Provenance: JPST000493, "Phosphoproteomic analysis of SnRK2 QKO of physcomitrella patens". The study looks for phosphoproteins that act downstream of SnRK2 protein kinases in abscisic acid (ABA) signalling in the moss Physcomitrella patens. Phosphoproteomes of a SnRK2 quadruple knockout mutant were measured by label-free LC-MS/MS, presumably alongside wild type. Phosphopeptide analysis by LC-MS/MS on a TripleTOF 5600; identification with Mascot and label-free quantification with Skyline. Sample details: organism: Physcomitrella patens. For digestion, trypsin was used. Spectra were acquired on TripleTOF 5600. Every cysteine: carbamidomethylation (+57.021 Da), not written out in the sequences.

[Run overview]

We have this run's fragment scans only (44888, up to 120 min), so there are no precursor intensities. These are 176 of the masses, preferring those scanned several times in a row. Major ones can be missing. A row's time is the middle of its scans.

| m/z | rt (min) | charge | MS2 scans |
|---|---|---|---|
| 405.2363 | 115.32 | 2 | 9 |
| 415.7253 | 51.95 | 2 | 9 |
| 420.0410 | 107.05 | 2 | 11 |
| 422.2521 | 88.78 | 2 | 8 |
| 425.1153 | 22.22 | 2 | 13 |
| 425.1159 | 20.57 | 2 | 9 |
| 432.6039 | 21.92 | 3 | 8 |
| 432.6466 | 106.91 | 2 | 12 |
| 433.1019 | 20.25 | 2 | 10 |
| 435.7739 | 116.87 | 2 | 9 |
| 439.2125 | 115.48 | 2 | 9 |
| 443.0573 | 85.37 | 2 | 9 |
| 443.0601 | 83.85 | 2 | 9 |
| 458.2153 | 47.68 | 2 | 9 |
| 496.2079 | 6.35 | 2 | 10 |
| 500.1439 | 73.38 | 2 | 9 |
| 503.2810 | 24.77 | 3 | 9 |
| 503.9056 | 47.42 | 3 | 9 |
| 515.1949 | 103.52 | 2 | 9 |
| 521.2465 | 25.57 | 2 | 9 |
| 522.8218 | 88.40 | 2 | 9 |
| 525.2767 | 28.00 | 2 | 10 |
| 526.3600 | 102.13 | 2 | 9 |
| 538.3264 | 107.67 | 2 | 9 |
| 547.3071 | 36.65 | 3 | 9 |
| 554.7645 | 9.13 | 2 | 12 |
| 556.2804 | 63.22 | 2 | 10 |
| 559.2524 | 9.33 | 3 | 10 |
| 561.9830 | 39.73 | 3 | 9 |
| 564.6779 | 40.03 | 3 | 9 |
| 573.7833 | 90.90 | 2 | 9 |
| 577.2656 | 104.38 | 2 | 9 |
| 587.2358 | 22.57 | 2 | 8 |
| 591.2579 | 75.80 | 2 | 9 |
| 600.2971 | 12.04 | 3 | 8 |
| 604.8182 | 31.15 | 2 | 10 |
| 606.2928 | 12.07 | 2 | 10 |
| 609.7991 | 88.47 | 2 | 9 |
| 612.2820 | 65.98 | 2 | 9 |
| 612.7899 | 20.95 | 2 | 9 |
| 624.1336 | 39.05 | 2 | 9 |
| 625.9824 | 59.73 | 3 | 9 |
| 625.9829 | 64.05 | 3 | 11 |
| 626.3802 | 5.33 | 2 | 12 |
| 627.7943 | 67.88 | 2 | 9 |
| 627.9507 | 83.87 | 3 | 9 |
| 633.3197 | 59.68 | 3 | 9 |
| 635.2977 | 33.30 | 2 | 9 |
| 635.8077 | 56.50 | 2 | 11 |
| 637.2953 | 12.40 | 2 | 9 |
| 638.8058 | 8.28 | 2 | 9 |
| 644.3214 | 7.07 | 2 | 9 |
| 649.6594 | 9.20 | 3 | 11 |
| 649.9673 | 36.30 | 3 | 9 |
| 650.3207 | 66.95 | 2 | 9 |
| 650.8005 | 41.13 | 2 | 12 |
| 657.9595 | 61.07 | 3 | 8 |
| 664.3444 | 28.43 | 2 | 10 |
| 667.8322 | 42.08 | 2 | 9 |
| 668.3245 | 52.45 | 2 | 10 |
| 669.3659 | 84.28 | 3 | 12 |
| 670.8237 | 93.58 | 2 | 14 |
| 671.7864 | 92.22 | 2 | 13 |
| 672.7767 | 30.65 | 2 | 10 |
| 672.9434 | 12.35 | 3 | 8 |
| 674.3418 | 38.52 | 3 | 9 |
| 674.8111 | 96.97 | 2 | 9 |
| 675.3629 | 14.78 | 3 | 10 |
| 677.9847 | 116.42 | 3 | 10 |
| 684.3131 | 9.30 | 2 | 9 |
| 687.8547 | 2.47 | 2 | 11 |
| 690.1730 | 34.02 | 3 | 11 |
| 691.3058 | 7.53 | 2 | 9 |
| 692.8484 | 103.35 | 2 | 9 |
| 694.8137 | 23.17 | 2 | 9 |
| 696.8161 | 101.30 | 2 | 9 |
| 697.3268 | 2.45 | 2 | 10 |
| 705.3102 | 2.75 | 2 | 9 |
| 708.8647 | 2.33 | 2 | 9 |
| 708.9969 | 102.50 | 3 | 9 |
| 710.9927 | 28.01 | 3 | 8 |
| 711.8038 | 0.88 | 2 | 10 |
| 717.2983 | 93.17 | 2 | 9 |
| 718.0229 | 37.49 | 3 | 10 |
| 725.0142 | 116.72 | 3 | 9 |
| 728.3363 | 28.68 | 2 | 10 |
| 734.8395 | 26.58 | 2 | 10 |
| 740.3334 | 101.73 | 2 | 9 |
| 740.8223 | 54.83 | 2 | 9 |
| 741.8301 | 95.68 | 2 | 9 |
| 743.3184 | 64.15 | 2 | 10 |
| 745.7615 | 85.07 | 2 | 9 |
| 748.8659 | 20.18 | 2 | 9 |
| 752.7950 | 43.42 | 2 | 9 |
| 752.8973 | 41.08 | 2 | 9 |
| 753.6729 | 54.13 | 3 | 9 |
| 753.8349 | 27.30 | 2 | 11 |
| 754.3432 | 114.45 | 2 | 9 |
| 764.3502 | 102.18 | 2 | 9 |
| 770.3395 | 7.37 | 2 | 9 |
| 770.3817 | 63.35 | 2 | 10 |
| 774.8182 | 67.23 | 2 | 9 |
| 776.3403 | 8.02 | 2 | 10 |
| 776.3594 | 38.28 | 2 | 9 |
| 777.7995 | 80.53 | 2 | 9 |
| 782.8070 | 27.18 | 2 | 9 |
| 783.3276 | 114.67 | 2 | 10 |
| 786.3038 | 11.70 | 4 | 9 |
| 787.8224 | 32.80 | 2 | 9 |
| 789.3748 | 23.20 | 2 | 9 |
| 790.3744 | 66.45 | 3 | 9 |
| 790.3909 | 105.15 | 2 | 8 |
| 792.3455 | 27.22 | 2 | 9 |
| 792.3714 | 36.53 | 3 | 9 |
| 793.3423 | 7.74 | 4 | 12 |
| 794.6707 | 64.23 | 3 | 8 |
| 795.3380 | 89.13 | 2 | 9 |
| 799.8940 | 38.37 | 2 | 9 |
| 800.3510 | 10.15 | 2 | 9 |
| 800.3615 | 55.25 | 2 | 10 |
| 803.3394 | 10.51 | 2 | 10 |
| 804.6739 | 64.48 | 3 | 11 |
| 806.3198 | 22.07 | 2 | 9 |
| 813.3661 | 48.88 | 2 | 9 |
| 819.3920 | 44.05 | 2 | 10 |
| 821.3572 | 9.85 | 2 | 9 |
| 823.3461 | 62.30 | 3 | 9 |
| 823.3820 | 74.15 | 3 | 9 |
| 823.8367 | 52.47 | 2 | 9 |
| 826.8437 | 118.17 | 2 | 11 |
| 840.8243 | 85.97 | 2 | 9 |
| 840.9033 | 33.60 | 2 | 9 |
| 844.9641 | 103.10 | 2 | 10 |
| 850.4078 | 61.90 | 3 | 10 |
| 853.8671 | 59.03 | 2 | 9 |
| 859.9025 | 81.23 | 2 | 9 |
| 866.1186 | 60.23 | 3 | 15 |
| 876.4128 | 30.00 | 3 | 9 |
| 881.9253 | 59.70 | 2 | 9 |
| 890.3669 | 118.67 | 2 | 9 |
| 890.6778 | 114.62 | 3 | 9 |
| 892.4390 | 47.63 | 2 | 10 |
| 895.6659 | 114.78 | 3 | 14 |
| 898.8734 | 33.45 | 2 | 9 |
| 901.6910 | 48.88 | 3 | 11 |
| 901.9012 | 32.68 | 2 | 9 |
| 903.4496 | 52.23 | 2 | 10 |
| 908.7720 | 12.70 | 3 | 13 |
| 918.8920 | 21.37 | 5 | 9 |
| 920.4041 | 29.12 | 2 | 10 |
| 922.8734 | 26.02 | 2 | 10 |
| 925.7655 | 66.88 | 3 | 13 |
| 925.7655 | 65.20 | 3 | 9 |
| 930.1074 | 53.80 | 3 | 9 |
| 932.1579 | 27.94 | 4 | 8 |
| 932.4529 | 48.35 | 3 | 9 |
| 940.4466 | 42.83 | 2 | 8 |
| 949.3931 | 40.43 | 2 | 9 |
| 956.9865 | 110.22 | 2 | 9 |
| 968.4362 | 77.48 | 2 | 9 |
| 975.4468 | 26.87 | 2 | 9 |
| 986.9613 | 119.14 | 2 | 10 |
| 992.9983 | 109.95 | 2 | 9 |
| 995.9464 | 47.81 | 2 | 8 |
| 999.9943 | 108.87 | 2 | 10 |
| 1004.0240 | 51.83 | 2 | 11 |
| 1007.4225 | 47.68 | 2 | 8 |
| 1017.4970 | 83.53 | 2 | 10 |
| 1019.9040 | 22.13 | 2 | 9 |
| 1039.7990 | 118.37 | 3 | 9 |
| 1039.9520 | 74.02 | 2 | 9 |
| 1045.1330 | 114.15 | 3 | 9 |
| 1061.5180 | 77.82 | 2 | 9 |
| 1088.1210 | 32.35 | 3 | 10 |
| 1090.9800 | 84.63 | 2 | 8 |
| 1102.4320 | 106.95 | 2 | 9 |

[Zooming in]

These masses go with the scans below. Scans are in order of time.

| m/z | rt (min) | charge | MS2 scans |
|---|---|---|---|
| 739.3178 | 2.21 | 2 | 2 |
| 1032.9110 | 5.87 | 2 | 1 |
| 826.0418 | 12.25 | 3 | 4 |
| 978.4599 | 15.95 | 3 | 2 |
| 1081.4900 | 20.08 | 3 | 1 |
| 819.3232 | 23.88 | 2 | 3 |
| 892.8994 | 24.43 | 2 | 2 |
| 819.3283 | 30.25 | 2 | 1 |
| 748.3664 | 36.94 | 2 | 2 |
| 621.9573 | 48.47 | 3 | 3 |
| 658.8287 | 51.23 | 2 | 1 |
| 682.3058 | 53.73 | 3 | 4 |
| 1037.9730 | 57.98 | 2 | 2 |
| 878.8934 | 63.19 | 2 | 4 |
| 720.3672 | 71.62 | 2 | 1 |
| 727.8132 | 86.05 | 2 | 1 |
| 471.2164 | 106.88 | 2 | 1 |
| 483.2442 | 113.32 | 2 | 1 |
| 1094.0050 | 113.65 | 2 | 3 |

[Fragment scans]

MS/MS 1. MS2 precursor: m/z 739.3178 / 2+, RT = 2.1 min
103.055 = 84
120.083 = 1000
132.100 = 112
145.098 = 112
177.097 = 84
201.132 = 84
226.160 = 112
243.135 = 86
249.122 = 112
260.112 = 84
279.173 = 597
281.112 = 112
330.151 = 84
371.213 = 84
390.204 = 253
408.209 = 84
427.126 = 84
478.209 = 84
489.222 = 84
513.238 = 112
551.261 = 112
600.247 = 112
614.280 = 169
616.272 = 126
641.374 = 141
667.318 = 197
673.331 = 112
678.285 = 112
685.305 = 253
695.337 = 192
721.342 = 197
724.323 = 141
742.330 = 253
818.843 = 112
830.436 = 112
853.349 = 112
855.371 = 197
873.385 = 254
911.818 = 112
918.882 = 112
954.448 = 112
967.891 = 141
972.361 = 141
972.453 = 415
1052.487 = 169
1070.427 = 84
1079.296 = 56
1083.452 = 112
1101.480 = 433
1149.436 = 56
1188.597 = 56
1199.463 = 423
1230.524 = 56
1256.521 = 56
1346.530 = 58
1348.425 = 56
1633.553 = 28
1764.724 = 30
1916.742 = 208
Annotated peaks: immonium F 120.083, y1 132.100, a2 145.098, y2 279.173, y3-H2O 390.204, y3 408.209, b4 427.126, b6-H3PO4 513.238, b7-H3PO4 614.280, b8-H3PO4 685.305, y6 695.337, b9-H3PO4 742.330, b10-H3PO4 873.385, y9 954.448, b11-H3PO4 972.453, b11 1070.427, b12-H3PO4 1101.480, b12 1199.463, b13 1346.530
Leading candidate: TASS(ph)PSTAGMVEFL
Match probability: 55%
Runners-up: T(ph)ASSPSTAGMVEFL, 30%; TAS(ph)SPSTAGMVEFL, 10%
Too few site-determining ions to place the modification firmly.

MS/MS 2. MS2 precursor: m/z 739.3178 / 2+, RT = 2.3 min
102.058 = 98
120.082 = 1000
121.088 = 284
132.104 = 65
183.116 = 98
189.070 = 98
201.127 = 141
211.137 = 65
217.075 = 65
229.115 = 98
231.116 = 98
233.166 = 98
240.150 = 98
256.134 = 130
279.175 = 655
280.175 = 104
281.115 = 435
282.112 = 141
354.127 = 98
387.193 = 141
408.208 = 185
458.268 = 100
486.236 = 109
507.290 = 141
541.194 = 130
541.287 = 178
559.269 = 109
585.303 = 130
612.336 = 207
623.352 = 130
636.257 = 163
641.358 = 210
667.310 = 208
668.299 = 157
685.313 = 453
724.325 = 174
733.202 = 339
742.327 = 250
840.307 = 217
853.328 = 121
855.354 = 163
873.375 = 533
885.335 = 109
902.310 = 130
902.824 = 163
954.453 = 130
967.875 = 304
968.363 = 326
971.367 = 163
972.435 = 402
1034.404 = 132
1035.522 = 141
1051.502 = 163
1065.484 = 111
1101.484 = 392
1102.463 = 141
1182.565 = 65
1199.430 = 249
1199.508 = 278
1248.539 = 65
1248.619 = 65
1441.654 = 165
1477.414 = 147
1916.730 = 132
Annotated peaks: immonium F 120.082, y1 132.104, y2 279.175, y3 408.208, y4 507.290, b8-H3PO4 685.313, b9-H3PO4 742.327, b9 840.307, b10-H3PO4 873.375, y9 954.453, b10 971.367, b11-H3PO4 972.435, y10 1051.502, b12-H3PO4 1101.484, b13-H3PO4 1248.539
Leading candidate: TASS(ph)PSTAGMVEFL
Match probability: 60%
Runners-up: T(ph)ASSPSTAGMVEFL, 15%; TASSPS(ph)TAGMVEFL, 10%; TAS(ph)SPSTAGMVEFL, 5%
Too few site-determining ions to place the modification firmly.

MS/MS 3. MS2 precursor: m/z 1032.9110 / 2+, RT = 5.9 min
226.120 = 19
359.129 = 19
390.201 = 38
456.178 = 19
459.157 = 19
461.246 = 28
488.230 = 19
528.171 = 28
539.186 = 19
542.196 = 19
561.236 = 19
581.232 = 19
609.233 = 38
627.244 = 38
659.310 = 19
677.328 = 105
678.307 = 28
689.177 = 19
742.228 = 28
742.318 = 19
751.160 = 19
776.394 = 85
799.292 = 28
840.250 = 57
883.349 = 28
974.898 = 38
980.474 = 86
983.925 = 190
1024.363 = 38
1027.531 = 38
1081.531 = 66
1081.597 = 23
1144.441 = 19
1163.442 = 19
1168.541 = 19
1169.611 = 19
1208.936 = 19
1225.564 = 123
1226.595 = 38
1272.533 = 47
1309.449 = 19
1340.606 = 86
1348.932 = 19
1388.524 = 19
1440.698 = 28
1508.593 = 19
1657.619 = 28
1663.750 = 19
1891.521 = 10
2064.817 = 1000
Annotated peaks: y4 461.246, b7-H3PO4 528.171, b8-H3PO4 627.244, y6-H2O 659.310, y6 677.328, y7 776.394, b10-H3PO4 799.292, b9 840.250, y9 980.474, precursor-H3PO4++ 983.925, y10 1081.531, y11 1168.541, y12 1225.564, y13 1340.606, b15 1388.524, b18-H2O 1657.619, precursor 2064.817
Leading candidate: GGGDDGS(ph)VDGSTGFVDTASQR
Match probability: 90%

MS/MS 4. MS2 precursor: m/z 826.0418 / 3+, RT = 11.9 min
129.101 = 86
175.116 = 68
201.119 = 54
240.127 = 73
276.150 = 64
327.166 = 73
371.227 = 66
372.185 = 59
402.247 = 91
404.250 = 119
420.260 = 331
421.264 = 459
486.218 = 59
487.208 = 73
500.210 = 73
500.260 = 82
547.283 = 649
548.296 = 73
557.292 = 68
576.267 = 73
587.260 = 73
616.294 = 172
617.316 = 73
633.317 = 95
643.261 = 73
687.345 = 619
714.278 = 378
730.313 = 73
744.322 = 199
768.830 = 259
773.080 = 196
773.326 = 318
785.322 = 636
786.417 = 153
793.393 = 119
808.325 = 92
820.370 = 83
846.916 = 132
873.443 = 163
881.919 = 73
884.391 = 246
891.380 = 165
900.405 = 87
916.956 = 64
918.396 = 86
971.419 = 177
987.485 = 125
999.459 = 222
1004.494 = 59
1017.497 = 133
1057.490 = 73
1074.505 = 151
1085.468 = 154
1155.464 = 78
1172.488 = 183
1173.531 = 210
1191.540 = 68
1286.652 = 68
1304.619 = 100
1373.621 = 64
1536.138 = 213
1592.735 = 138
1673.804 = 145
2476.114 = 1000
Annotated peaks: y1 175.116, b3 371.227, int. NSVA 372.185, y9++ 486.218, y5 547.283, b11-H2O++ 587.260, y6-H3PO4 616.294, y7-H3PO4 687.345, y6 714.278, y14++ 730.313, y7 785.322, y8-H3PO4 786.417, precursor-H3PO4+++ 793.393, precursor-NH3+++ 820.370, y9-H3PO4 873.443, b17++ 881.919, y8 884.391, b8-H2O 900.405, b8 918.396, y9 971.419, y10-H3PO4 987.485, b9-H2O 999.459, y11-H3PO4 1074.505, y10 1085.468, y11-NH3 1155.464, y11 1172.488, b11-H2O 1173.531, b11 1191.540, b12 1304.619, b13-H2O 1373.621, b15 1592.735, b16-H2O 1673.804, precursor 2476.114
Leading candidate: EKLEEDSSVSSLSNSVAS(ph)PSTSR
Match probability: 98%

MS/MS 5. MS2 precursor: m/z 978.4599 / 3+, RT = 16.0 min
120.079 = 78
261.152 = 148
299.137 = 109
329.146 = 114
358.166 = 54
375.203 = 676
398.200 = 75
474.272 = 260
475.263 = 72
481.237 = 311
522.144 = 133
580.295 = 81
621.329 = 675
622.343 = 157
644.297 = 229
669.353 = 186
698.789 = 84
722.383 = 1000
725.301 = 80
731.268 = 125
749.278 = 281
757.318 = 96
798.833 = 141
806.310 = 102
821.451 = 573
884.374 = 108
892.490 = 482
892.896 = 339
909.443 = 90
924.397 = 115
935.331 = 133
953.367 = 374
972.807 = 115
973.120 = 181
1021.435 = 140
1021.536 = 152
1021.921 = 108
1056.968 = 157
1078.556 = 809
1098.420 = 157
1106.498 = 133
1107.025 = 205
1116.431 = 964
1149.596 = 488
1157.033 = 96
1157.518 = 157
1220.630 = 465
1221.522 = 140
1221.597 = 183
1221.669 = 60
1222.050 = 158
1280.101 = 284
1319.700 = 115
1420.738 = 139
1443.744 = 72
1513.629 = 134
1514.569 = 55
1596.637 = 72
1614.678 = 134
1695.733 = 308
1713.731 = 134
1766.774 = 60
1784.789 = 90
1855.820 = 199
Annotated peaks: immonium F 120.079, y2 261.152, int. PSN 299.137, int. AAGE 329.146, y3 375.203, y4 474.272, b5 522.144, y5 621.329, y6 722.383, b8-H2O 731.268, b8 749.278, b9 806.310, y7 821.451, y8 892.490, b10 953.367, y9 1021.536, y10 1078.556, b11-H2O 1098.420, b11 1116.431, y11 1149.596, y12 1220.630, y13 1319.700, y14 1420.738, b15 1513.629, b16 1614.678, b17-H2O 1695.733, b17 1713.731, b18-H2O 1766.774, b18 1784.789, b19 1855.820
Leading candidate: M(diox)GADDGGLGFYPSNVTVAAGEAVTFVNNK
Match probability: 90%

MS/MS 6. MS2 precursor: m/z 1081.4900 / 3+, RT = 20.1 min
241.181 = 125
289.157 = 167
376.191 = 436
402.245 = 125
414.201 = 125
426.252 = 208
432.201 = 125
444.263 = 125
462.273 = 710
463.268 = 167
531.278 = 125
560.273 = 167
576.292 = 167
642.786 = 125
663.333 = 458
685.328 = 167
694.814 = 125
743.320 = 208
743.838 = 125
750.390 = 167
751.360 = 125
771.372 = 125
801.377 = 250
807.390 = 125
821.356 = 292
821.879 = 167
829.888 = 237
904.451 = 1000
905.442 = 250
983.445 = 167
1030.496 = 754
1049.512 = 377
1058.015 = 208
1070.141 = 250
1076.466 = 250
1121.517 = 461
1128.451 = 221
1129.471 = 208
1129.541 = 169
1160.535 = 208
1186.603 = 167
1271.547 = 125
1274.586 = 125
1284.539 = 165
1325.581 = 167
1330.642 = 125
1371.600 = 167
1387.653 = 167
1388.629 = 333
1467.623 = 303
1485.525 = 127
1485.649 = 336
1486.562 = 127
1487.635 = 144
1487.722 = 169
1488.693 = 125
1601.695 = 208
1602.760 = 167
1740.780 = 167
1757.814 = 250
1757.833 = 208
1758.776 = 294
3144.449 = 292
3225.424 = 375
Annotated peaks: y2 289.157, y3 376.191, b5-H2O 414.201, b5 432.201, b6 531.278, y13++ 642.786, y6 663.333, b8-NH3 685.328, b14++ 694.814, y16++ 743.320, b16++ 801.377, y8 807.390, y18++ 821.356, b17++ 829.888, y9 904.451, y11-H3PO4 1030.496, b23++ 1058.015, y23-H2O++ 1076.466, y11 1128.451, y12-H3PO4 1129.541, b12 1160.535, y13-H3PO4 1186.603, b13 1274.586, y13 1284.539, b29-NH3++ 1325.581, y15-H3PO4 1330.642, y14 1371.600, y16-H3PO4 1387.653, b14 1388.629, y16-H2O 1467.623, y16 1485.649, b18-NH3 1740.780, b18 1757.814
Leading candidate: TGSSVVGNHSFSNNVNGVGGSGVGS(ph)PGSSSISNR
Match probability: 99%

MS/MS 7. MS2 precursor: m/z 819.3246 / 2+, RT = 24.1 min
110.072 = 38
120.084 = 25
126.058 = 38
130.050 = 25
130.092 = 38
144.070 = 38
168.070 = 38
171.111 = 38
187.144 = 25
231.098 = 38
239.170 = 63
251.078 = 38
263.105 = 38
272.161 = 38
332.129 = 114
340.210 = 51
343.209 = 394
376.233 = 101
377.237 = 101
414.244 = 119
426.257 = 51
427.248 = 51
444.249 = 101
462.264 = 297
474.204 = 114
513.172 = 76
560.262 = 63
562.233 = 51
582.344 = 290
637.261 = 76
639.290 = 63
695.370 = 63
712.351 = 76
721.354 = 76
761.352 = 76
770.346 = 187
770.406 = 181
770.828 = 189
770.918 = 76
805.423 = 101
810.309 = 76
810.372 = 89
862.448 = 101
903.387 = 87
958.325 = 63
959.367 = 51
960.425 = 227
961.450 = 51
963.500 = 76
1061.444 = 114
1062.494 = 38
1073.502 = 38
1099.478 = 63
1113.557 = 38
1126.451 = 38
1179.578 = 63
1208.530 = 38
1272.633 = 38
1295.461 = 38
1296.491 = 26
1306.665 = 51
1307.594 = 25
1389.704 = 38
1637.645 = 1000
Annotated peaks: b2 263.105, b3-H3PO4 332.129, y3 343.209, y4 414.244, y6 582.344, b6-H3PO4 637.261, y13-H3PO4++ 639.290, precursor-H3PO4++ 770.346, y9-H3PO4 805.423, precursor-H2O++ 810.309, y10-H3PO4 862.448, b9-H3PO4 958.325, y10 960.425, y11-H3PO4 963.500, y12 1208.530, b12 1295.461, precursor 1637.645
Leading candidate: FDS(ph)FTGPGS(ph)PAAPAR
Match probability: 99%

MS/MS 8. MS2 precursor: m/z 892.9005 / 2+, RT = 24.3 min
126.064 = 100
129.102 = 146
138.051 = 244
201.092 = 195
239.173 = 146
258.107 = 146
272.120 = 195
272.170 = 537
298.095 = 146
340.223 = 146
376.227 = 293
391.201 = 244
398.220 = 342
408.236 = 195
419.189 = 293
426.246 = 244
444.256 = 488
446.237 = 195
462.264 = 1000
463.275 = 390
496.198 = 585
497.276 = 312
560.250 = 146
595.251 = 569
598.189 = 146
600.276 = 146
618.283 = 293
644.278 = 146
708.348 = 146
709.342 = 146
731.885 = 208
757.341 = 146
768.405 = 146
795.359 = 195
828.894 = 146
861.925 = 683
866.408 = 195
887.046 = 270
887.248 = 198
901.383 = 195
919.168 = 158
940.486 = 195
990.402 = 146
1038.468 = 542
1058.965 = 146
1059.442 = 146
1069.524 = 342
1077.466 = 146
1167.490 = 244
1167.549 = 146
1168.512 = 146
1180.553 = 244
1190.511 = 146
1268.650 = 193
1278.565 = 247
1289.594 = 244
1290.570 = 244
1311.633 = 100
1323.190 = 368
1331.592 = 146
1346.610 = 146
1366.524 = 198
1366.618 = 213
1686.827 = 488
Annotated peaks: int. QE 258.107, b3 272.120, y2 272.170, y4-H3PO4 398.220, b4 419.189, y4 496.198, y5-H3PO4 497.276, y5 595.251, b6-H2O 600.276, b6 618.283, y6 708.348, y14++ 757.341, y7 795.359, y8 866.408, b9-H2O 901.383, y10-H3PO4 940.486, b10 990.402, y10 1038.468, b11-H2O 1059.442, y11-H3PO4 1069.524, b11 1077.466, y11 1167.490, b12 1190.511, b13 1289.594, b14 1346.610, y13 1366.618
Leading candidate: AEAFAQEGDASIVGS(ph)PR
Match probability: 99%

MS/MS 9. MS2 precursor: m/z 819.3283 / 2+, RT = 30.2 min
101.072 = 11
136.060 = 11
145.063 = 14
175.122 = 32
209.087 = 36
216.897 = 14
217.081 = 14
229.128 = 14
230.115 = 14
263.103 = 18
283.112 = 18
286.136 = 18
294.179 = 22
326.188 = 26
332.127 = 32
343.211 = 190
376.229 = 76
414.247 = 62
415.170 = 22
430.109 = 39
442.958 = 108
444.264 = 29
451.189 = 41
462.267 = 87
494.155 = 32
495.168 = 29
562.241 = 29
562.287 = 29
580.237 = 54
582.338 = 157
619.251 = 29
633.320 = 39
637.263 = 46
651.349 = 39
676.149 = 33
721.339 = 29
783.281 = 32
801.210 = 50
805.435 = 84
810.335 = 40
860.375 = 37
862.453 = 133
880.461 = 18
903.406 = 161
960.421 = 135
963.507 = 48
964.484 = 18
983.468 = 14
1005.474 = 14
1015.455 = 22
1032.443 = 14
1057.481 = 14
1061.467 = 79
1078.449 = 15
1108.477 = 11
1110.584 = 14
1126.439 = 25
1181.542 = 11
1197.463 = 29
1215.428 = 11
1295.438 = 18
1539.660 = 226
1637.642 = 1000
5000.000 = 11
Same precursor as scan 7, but 6 min later. Recurring here: that scan's b2, b12, y3, y4, y6 and y10.
Annotated peaks: y1 175.122, y2-NH3 229.128, b2 263.103, y3-NH3 326.188, b3-H3PO4 332.127, y3 343.211, y4 414.247, b3 430.109, b5-H3PO4 580.237, y6 582.338, b6-H3PO4 637.263, y7-H3PO4 651.349, y9-H3PO4 805.435, y10-H3PO4 862.453, y9 903.406, y10 960.421, y11-H3PO4 963.507, y11 1061.467, y12-H3PO4 1110.584, b11-H3PO4 1126.439, b12-H3PO4 1197.463, b12 1295.438, precursor 1637.642
Leading candidate: FDS(ph)FTGPGS(ph)PAAPAR
Match probability: 90%

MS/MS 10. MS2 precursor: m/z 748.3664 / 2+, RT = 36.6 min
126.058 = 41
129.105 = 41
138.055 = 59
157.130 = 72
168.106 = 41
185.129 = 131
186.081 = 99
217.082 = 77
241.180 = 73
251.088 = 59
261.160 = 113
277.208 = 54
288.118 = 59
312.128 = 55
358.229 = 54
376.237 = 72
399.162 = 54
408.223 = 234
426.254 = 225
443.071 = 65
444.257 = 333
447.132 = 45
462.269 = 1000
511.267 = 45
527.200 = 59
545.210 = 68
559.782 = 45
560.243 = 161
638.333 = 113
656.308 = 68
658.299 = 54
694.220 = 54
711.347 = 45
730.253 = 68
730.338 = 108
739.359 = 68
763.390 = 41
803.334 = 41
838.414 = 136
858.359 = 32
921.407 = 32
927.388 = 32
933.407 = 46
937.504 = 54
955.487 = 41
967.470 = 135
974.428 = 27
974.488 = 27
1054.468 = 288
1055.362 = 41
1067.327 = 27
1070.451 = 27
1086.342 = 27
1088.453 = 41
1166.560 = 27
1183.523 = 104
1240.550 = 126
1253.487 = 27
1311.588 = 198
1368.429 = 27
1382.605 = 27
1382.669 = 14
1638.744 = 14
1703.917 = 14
Annotated peaks: a2 157.130, b2 185.129, y2 261.160, int. SEA 288.118, y3 408.223, y5 638.333, y12++ 656.308, b7 658.299, precursor-H2O++ 739.359, y7 838.414, y8 967.470, y9 1054.468, y10 1183.523, y11 1240.550, y12 1311.588, y13 1382.605
Leading candidate: LAAGESEAEMVFNK
Match probability: 90%

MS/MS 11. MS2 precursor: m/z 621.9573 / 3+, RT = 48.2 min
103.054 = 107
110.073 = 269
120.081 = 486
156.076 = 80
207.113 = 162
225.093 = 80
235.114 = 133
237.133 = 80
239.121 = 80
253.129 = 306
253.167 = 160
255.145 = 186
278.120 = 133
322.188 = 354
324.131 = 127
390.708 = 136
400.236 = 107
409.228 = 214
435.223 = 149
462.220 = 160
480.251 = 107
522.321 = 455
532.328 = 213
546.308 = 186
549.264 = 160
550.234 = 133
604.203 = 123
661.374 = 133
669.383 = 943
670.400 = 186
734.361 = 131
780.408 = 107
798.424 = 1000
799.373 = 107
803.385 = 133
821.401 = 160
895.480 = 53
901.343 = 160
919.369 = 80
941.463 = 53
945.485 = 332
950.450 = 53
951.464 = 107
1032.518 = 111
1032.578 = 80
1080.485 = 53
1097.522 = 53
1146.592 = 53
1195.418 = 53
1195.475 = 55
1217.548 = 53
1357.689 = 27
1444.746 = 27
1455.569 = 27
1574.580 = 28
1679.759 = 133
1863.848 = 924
Annotated peaks: immonium H 110.073, immonium F 120.081, y1 156.076, y2 253.129, b3 322.188, b6++ 324.131, y6-H2O++ 390.708, b4 409.228, b5 480.251, y4 522.321, b11-H3PO4++ 549.264, y5 669.383, b8-H3PO4 734.361, y6-H2O 780.408, y6 798.424, b9-H3PO4 821.401, b9-H2O 901.343, b9 919.369, y7 945.485, y8 1032.518, b11-H3PO4 1097.522, b11 1195.475, y12-H3PO4 1357.689, y14 1679.759, precursor 1863.848
Leading candidate: LAHSAS(ph)ANSFEFLRPH
Match probability: 85%
Runners-up: LAHS(ph)ASANSFEFLRPH, 10%
Too few site-determining ions to place the modification firmly.

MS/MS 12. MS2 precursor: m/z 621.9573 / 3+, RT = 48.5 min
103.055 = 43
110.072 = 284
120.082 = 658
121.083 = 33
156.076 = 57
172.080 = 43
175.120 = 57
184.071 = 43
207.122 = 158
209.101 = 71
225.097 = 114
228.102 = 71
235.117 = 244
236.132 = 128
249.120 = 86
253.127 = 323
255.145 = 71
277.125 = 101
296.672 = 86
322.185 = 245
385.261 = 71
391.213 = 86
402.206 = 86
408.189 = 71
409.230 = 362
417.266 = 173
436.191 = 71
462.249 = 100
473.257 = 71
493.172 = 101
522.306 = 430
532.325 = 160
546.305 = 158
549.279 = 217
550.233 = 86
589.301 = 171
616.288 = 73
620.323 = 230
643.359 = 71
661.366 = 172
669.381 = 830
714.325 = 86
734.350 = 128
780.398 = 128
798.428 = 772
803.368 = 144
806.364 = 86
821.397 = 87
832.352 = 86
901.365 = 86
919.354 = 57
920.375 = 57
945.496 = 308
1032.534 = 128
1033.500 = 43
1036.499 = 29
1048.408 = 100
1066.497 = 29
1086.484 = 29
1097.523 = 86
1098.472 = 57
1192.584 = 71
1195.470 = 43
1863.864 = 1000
Same precursor as scan 11 and at about the same time. A modification may sit on another residue here, which would move the fragments between the two sites. The peaks in common include that scan's b9, b11, y1, y2, y5, y6, y7 and y8.
Annotated peaks: immonium H 110.072, immonium F 120.082, immonium F M+1 121.083, y1 156.076, int. AH 209.101, y2-H2O 235.117, y2 253.127, b3 322.185, b4-H3PO4 391.213, y3 409.230, b5-H3PO4 462.249, y7++ 473.257, y4 522.306, b6-H3PO4 549.279, precursor-H3PO4+++ 589.301, precursor-NH3+++ 616.288, b7-H3PO4 620.323, y5 669.381, b8-H3PO4 734.350, y6-H2O 780.398, y6 798.428, b14++ 806.364, b9-H3PO4 821.397, b9-H2O 901.365, b9 919.354, y7 945.496, y8 1032.534, b10-H2O 1048.408, b11-H3PO4 1097.523, b11 1195.470
Leading candidate: LAHS(ph)ASANSFEFLRPH
Match probability: 75%
Runners-up: LAHSAS(ph)ANSFEFLRPH, 25%
Too few site-determining ions to place the modification firmly.

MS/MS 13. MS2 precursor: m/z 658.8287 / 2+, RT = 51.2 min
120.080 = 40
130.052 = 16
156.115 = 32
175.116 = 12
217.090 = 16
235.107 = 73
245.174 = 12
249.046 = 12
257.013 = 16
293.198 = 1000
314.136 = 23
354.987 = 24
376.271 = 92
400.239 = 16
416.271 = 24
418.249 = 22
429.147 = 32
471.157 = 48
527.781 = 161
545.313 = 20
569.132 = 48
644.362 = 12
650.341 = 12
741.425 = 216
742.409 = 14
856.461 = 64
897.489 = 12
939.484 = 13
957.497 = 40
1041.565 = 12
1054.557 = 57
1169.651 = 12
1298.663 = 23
Annotated peaks: immonium F 120.080, y1 175.116, a2 235.107, int. PTD 314.136, y9++ 527.781, y4 545.313, y5 644.362, y6 741.425, y7 856.461, y8-H2O 939.484, y8 957.497, y9 1054.557
Leading candidate: DFPTDPVEQLR
Match probability: 99%

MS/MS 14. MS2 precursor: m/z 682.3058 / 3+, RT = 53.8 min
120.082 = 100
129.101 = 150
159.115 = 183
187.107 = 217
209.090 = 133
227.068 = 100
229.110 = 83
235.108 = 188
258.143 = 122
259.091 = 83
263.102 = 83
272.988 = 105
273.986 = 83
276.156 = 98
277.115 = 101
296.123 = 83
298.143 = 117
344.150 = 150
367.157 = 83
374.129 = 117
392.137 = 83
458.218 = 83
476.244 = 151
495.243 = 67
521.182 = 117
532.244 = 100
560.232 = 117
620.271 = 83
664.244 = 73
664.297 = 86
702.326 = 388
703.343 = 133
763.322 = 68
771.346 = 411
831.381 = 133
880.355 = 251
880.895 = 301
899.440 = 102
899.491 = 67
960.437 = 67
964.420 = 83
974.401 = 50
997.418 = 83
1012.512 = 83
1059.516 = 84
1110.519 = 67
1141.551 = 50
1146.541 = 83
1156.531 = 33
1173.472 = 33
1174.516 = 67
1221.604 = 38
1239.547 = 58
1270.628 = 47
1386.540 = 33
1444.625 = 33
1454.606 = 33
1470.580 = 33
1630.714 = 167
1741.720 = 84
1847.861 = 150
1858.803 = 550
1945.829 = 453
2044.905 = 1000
Annotated peaks: immonium F 120.082, y1-H2O 129.101, a2 159.115, b2 187.107, int. DF-CO 235.108, y2-H2O 258.143, int. EE 259.091, int. DF 263.102, y2 276.156, y4-H2O 458.218, y4 476.244, y10++ 620.271, y6 702.326, y7-H3PO4 771.346, y14-H3PO4++ 831.381, y14++ 880.355, y8-H3PO4 899.440, y16-H2O++ 964.420, y8 997.418, y9-H3PO4 1012.512, y9 1110.519, y10-H3PO4 1141.551, y10 1239.547, y11-H3PO4 1270.628, y13 1630.714, y14-H2O 1741.720, y16-H3PO4 1847.861, y15 1858.803, y16 1945.829, precursor 2044.905
Leading candidate: VSVEDFEELKS(ph)PEAEEK
Match probability: 99%

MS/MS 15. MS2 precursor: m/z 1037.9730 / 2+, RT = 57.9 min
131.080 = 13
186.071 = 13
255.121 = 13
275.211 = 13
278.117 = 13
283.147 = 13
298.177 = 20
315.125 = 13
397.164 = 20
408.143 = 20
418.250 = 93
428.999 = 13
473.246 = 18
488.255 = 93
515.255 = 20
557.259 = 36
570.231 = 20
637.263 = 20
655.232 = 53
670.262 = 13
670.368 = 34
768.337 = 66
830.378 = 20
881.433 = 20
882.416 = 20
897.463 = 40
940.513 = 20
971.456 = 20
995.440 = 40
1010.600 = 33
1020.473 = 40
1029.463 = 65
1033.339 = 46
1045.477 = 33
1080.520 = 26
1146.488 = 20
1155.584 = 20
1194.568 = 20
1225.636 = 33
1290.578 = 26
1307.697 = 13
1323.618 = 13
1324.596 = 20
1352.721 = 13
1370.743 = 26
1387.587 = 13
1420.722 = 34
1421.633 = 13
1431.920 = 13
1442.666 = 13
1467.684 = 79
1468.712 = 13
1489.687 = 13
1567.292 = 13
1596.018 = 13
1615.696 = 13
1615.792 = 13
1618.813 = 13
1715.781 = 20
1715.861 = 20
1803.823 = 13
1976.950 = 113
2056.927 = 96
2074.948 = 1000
Annotated peaks: y4 488.255, y5-H3PO4 557.259, y5 655.232, y6 768.337, y17-H3PO4++ 881.433, y8-H3PO4 897.463, y8 995.440, precursor-NH3++ 1029.463, y11-H3PO4 1225.636, b13-NH3 1290.578, y11 1323.618, b14 1420.722, y13 1467.684, y15 1715.781
Leading candidate: TNGSTFGSTNINIIS(ph)PESR
Match probability: 50%
Runners-up: TNGSTFGSTNINIISPES(ph)R, 40%
Too few site-determining ions to place the modification firmly.

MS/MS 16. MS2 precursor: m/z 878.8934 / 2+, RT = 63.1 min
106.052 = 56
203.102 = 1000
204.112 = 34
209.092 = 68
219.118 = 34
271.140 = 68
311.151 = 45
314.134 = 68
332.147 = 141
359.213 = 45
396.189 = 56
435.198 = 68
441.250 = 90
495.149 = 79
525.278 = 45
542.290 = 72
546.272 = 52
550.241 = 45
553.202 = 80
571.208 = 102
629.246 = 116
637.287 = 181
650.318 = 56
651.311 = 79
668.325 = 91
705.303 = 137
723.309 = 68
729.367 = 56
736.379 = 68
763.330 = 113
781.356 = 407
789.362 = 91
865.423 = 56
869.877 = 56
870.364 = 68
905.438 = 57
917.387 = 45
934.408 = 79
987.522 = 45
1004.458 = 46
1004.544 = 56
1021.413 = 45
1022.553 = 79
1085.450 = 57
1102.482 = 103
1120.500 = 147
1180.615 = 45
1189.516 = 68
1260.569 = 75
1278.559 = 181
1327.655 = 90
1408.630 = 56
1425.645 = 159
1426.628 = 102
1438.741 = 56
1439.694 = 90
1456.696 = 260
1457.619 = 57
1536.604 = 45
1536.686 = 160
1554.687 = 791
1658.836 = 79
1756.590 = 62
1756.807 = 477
Annotated peaks: y2 203.102, b3 271.140, y3-H2O 314.134, y3 332.147, b5 441.250, b6 542.290, y5 550.241, y6 637.287, b8-H3PO4 668.325, precursor-H2O++ 869.877, precursor-NH3++ 870.364, b10-NH3 917.387, b10 934.408, b12-H2O 1102.482, b12 1120.500, b14-H3PO4 1180.615, b13-H2O 1189.516, b14-H2O 1260.569, b14 1278.559, b15-H3PO4 1327.655, b15-NH3 1408.630, b15 1425.645, b16-H3PO4 1456.696, b16-H2O 1536.686, b16 1554.687
Leading candidate: QAAGLTGS(ph)PASVSAFEPS
Match probability: 95%

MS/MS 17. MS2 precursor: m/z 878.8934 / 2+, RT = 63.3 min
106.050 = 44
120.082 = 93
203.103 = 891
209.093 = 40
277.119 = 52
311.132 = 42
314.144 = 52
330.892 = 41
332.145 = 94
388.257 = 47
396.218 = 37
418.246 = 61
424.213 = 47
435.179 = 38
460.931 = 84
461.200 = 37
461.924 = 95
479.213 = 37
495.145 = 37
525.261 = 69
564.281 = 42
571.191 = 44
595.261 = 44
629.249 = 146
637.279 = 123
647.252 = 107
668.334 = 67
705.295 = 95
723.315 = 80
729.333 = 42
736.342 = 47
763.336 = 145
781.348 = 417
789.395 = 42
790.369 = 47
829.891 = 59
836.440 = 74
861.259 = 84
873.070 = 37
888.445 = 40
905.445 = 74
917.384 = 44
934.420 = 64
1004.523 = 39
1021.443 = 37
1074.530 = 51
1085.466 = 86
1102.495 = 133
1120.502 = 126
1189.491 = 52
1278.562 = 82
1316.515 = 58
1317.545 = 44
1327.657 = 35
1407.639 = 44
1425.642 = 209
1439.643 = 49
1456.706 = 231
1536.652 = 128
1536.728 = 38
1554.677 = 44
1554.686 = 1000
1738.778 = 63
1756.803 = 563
Same precursor as scan 16 and at about the same time. The peaks in common include scan 16's b10, b12, b14, b15, b16, y2, y3 and y6.
Annotated peaks: y1 106.050, immonium F 120.082, y2 203.103, int. FE 277.119, b4-NH3 311.132, y3 332.145, b5-NH3 424.213, y4-H2O 461.200, y4 479.213, b6-NH3 525.261, y6 637.279, b8-H3PO4 668.334, y7 736.342, precursor-H3PO4++ 829.891, b10-H3PO4 836.440, b10-NH3 917.384, b10 934.420, b11 1021.443, b12-H2O 1102.495, b12 1120.502, b14 1278.562, y13 1316.515, b15-H3PO4 1327.657, b15-H2O 1407.639, b15 1425.642, b16-H3PO4 1456.706, b16-H2O 1536.652, b16 1554.686
Leading candidate: QAAGLTGS(ph)PASVSAFEPS
Match probability: 98%

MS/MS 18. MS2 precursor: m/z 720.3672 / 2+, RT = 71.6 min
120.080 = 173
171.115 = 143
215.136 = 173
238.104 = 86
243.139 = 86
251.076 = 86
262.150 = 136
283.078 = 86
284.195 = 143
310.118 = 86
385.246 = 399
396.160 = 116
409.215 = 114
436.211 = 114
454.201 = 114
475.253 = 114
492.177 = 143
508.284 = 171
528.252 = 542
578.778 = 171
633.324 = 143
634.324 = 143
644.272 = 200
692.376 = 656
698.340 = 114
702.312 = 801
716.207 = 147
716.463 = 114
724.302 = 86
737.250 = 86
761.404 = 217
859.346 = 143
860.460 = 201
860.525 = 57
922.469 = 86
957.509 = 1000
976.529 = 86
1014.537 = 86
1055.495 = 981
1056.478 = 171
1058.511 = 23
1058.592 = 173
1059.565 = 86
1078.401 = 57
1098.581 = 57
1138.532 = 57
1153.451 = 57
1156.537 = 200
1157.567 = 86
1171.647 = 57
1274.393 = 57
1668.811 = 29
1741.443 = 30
Annotated peaks: immonium F 120.080, b2 171.115, y2 262.150, b3 284.195, b4 385.246, y3 409.215, y4 508.284, y9++ 528.252, y10++ 578.778, y6 692.376, y7-H3PO4 761.404, y8-H3PO4 860.460, y9-H3PO4 957.509, y9 1055.495, y10-H2O 1138.532, y10 1156.537, y11-H3PO4 1171.647
Leading candidate: VAITPVS(ph)PSVFSR
Match probability: 99%

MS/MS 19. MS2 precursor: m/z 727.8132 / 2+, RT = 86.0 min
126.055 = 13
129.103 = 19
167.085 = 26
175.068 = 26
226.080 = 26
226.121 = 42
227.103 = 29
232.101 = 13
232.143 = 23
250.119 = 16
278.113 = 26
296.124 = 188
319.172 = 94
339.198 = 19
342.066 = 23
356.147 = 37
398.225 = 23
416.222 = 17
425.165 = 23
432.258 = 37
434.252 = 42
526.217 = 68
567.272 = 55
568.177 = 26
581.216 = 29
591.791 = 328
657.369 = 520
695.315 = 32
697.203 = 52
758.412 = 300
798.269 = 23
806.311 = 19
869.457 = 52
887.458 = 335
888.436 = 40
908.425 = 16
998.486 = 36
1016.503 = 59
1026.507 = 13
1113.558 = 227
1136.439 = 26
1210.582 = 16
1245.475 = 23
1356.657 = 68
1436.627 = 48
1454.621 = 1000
Annotated peaks: b2 175.068, int. PE 227.103, y2 232.143, y3 319.172, b3 342.066, int. PEE 356.147, y4 432.258, y11-H3PO4++ 591.791, y6 657.369, b6 697.203, y7 758.412, b7 798.269, y8-H2O 869.457, y8 887.458, y9-H2O 998.486, y9 1016.503, y10 1113.558, b10 1136.439, precursor 1454.621
Leading candidate: SSS(ph)PEETPQLSGR
Match probability: 98%

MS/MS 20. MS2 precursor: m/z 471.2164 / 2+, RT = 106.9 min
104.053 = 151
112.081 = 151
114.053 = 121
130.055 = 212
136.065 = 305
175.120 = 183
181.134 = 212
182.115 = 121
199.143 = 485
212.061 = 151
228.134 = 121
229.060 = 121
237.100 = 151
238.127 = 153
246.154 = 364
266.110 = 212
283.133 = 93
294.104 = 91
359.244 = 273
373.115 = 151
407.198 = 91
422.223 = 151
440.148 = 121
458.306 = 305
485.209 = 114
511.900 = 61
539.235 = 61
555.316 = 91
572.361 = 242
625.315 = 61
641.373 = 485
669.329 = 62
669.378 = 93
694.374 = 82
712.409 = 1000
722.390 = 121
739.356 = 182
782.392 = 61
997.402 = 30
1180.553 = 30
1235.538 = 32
Annotated peaks: immonium M 104.053, y1 175.120, y2 246.154, y3 359.244, precursor-H3PO4++ 422.223, y4 458.306, b5-H3PO4 485.209, y5-NH3 555.316, y5 572.361, y6-H3PO4 641.373, b7-H3PO4 669.329, y7-H3PO4 712.409, y6 739.356
Leading candidate: MAS(ph)NVLAR
Match probability: 99%

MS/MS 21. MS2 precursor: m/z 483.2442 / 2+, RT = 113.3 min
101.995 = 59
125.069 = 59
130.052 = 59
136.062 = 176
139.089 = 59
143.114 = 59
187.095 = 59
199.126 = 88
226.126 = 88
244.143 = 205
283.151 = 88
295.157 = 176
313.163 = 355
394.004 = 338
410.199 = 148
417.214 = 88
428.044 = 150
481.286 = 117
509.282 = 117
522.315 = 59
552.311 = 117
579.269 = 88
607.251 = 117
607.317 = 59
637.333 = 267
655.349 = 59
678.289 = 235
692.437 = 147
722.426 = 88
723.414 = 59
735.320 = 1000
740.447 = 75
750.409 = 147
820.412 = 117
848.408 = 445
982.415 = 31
Annotated peaks: b2-H2O 226.126, b2 244.143, b3-H3PO4 313.163, b5-H3PO4 509.282, a5 579.269, b5 607.251, b7-H3PO4 637.333, b6 678.289, b7 735.320, a8 820.412, b8 848.408
Leading candidate: RSS(ph)PVAGIV
Match probability: 95%

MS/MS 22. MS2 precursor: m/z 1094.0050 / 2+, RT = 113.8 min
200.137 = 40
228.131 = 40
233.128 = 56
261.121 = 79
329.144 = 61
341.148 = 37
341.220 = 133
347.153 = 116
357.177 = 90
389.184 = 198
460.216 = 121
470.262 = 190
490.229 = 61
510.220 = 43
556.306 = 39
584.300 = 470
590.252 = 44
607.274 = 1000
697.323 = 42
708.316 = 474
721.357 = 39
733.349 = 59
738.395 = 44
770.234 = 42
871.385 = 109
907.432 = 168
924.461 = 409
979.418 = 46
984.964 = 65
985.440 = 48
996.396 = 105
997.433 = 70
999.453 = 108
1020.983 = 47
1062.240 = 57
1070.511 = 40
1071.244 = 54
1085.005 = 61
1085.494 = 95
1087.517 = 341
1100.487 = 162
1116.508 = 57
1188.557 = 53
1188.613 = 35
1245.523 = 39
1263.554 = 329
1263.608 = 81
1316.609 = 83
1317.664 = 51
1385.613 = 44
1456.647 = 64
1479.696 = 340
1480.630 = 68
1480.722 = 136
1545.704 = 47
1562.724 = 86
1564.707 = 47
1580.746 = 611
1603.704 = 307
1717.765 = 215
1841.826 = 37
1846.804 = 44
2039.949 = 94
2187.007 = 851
Annotated peaks: a2 200.137, b2 228.131, y3-H2O 329.144, int. ENP 341.148, b3 341.220, y3 347.153, int. LEN 357.177, int. PYQ 389.184, int. PYQA 460.216, b4 470.262, int. QYTP 490.229, y4 510.220, a5 556.306, b5 584.300, y5-NH3 590.252, y5 607.274, y6 708.316, b7-NH3 721.357, y7 871.385, b8-NH3 907.432, b8 924.461, y8 999.453, b9-NH3 1070.511, precursor-H2O++ 1085.005, precursor-NH3++ 1085.494, b9 1087.517, y9 1100.487, b10 1188.557, y10-H2O 1245.523, y10 1263.554, b11 1316.609, b12 1479.696, b13-H2O 1562.724, b13 1580.746, y13 1603.704, y14 1717.765, y15 1846.804, b17 2039.949, precursor 2187.007
Leading candidate: NILENPGWYTQYTPYQAE
Match probability: 99%

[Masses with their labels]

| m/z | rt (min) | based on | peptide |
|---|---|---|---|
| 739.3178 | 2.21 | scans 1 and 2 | TASS(ph)PSTAGMVEFL (site uncertain) |
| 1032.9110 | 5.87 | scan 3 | GGGDDGS(ph)VDGSTGFVDTASQR |
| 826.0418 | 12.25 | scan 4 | EKLEEDSSVSSLSNSVAS(ph)PSTSR |
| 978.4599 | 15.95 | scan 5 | M(diox)GADDGGLGFYPSNVTVAAGEAVTFVNNK |
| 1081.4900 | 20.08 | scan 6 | TGSSVVGNHSFSNNVNGVGGSGVGS(ph)PGSSSISNR |
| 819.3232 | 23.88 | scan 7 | FDS(ph)FTGPGS(ph)PAAPAR |
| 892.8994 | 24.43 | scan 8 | AEAFAQEGDASIVGS(ph)PR |
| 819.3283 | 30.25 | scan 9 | FDS(ph)FTGPGS(ph)PAAPAR |
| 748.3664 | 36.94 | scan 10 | LAAGESEAEMVFNK |
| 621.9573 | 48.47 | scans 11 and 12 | LAHSAS(ph)ANSFEFLRPH (site uncertain) |
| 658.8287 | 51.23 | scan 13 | DFPTDPVEQLR |
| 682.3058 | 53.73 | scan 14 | VSVEDFEELKS(ph)PEAEEK |
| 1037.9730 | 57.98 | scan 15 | TNGSTFGSTNINIIS(ph)PESR (site uncertain) |
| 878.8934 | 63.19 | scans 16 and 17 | QAAGLTGS(ph)PASVSAFEPS |
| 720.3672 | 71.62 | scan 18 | VAITPVS(ph)PSVFSR |
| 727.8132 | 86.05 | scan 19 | SSS(ph)PEETPQLSGR |
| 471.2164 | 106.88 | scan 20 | MAS(ph)NVLAR |
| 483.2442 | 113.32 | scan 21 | RSS(ph)PVAGIV |
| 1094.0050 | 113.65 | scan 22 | NILENPGWYTQYTPYQAE |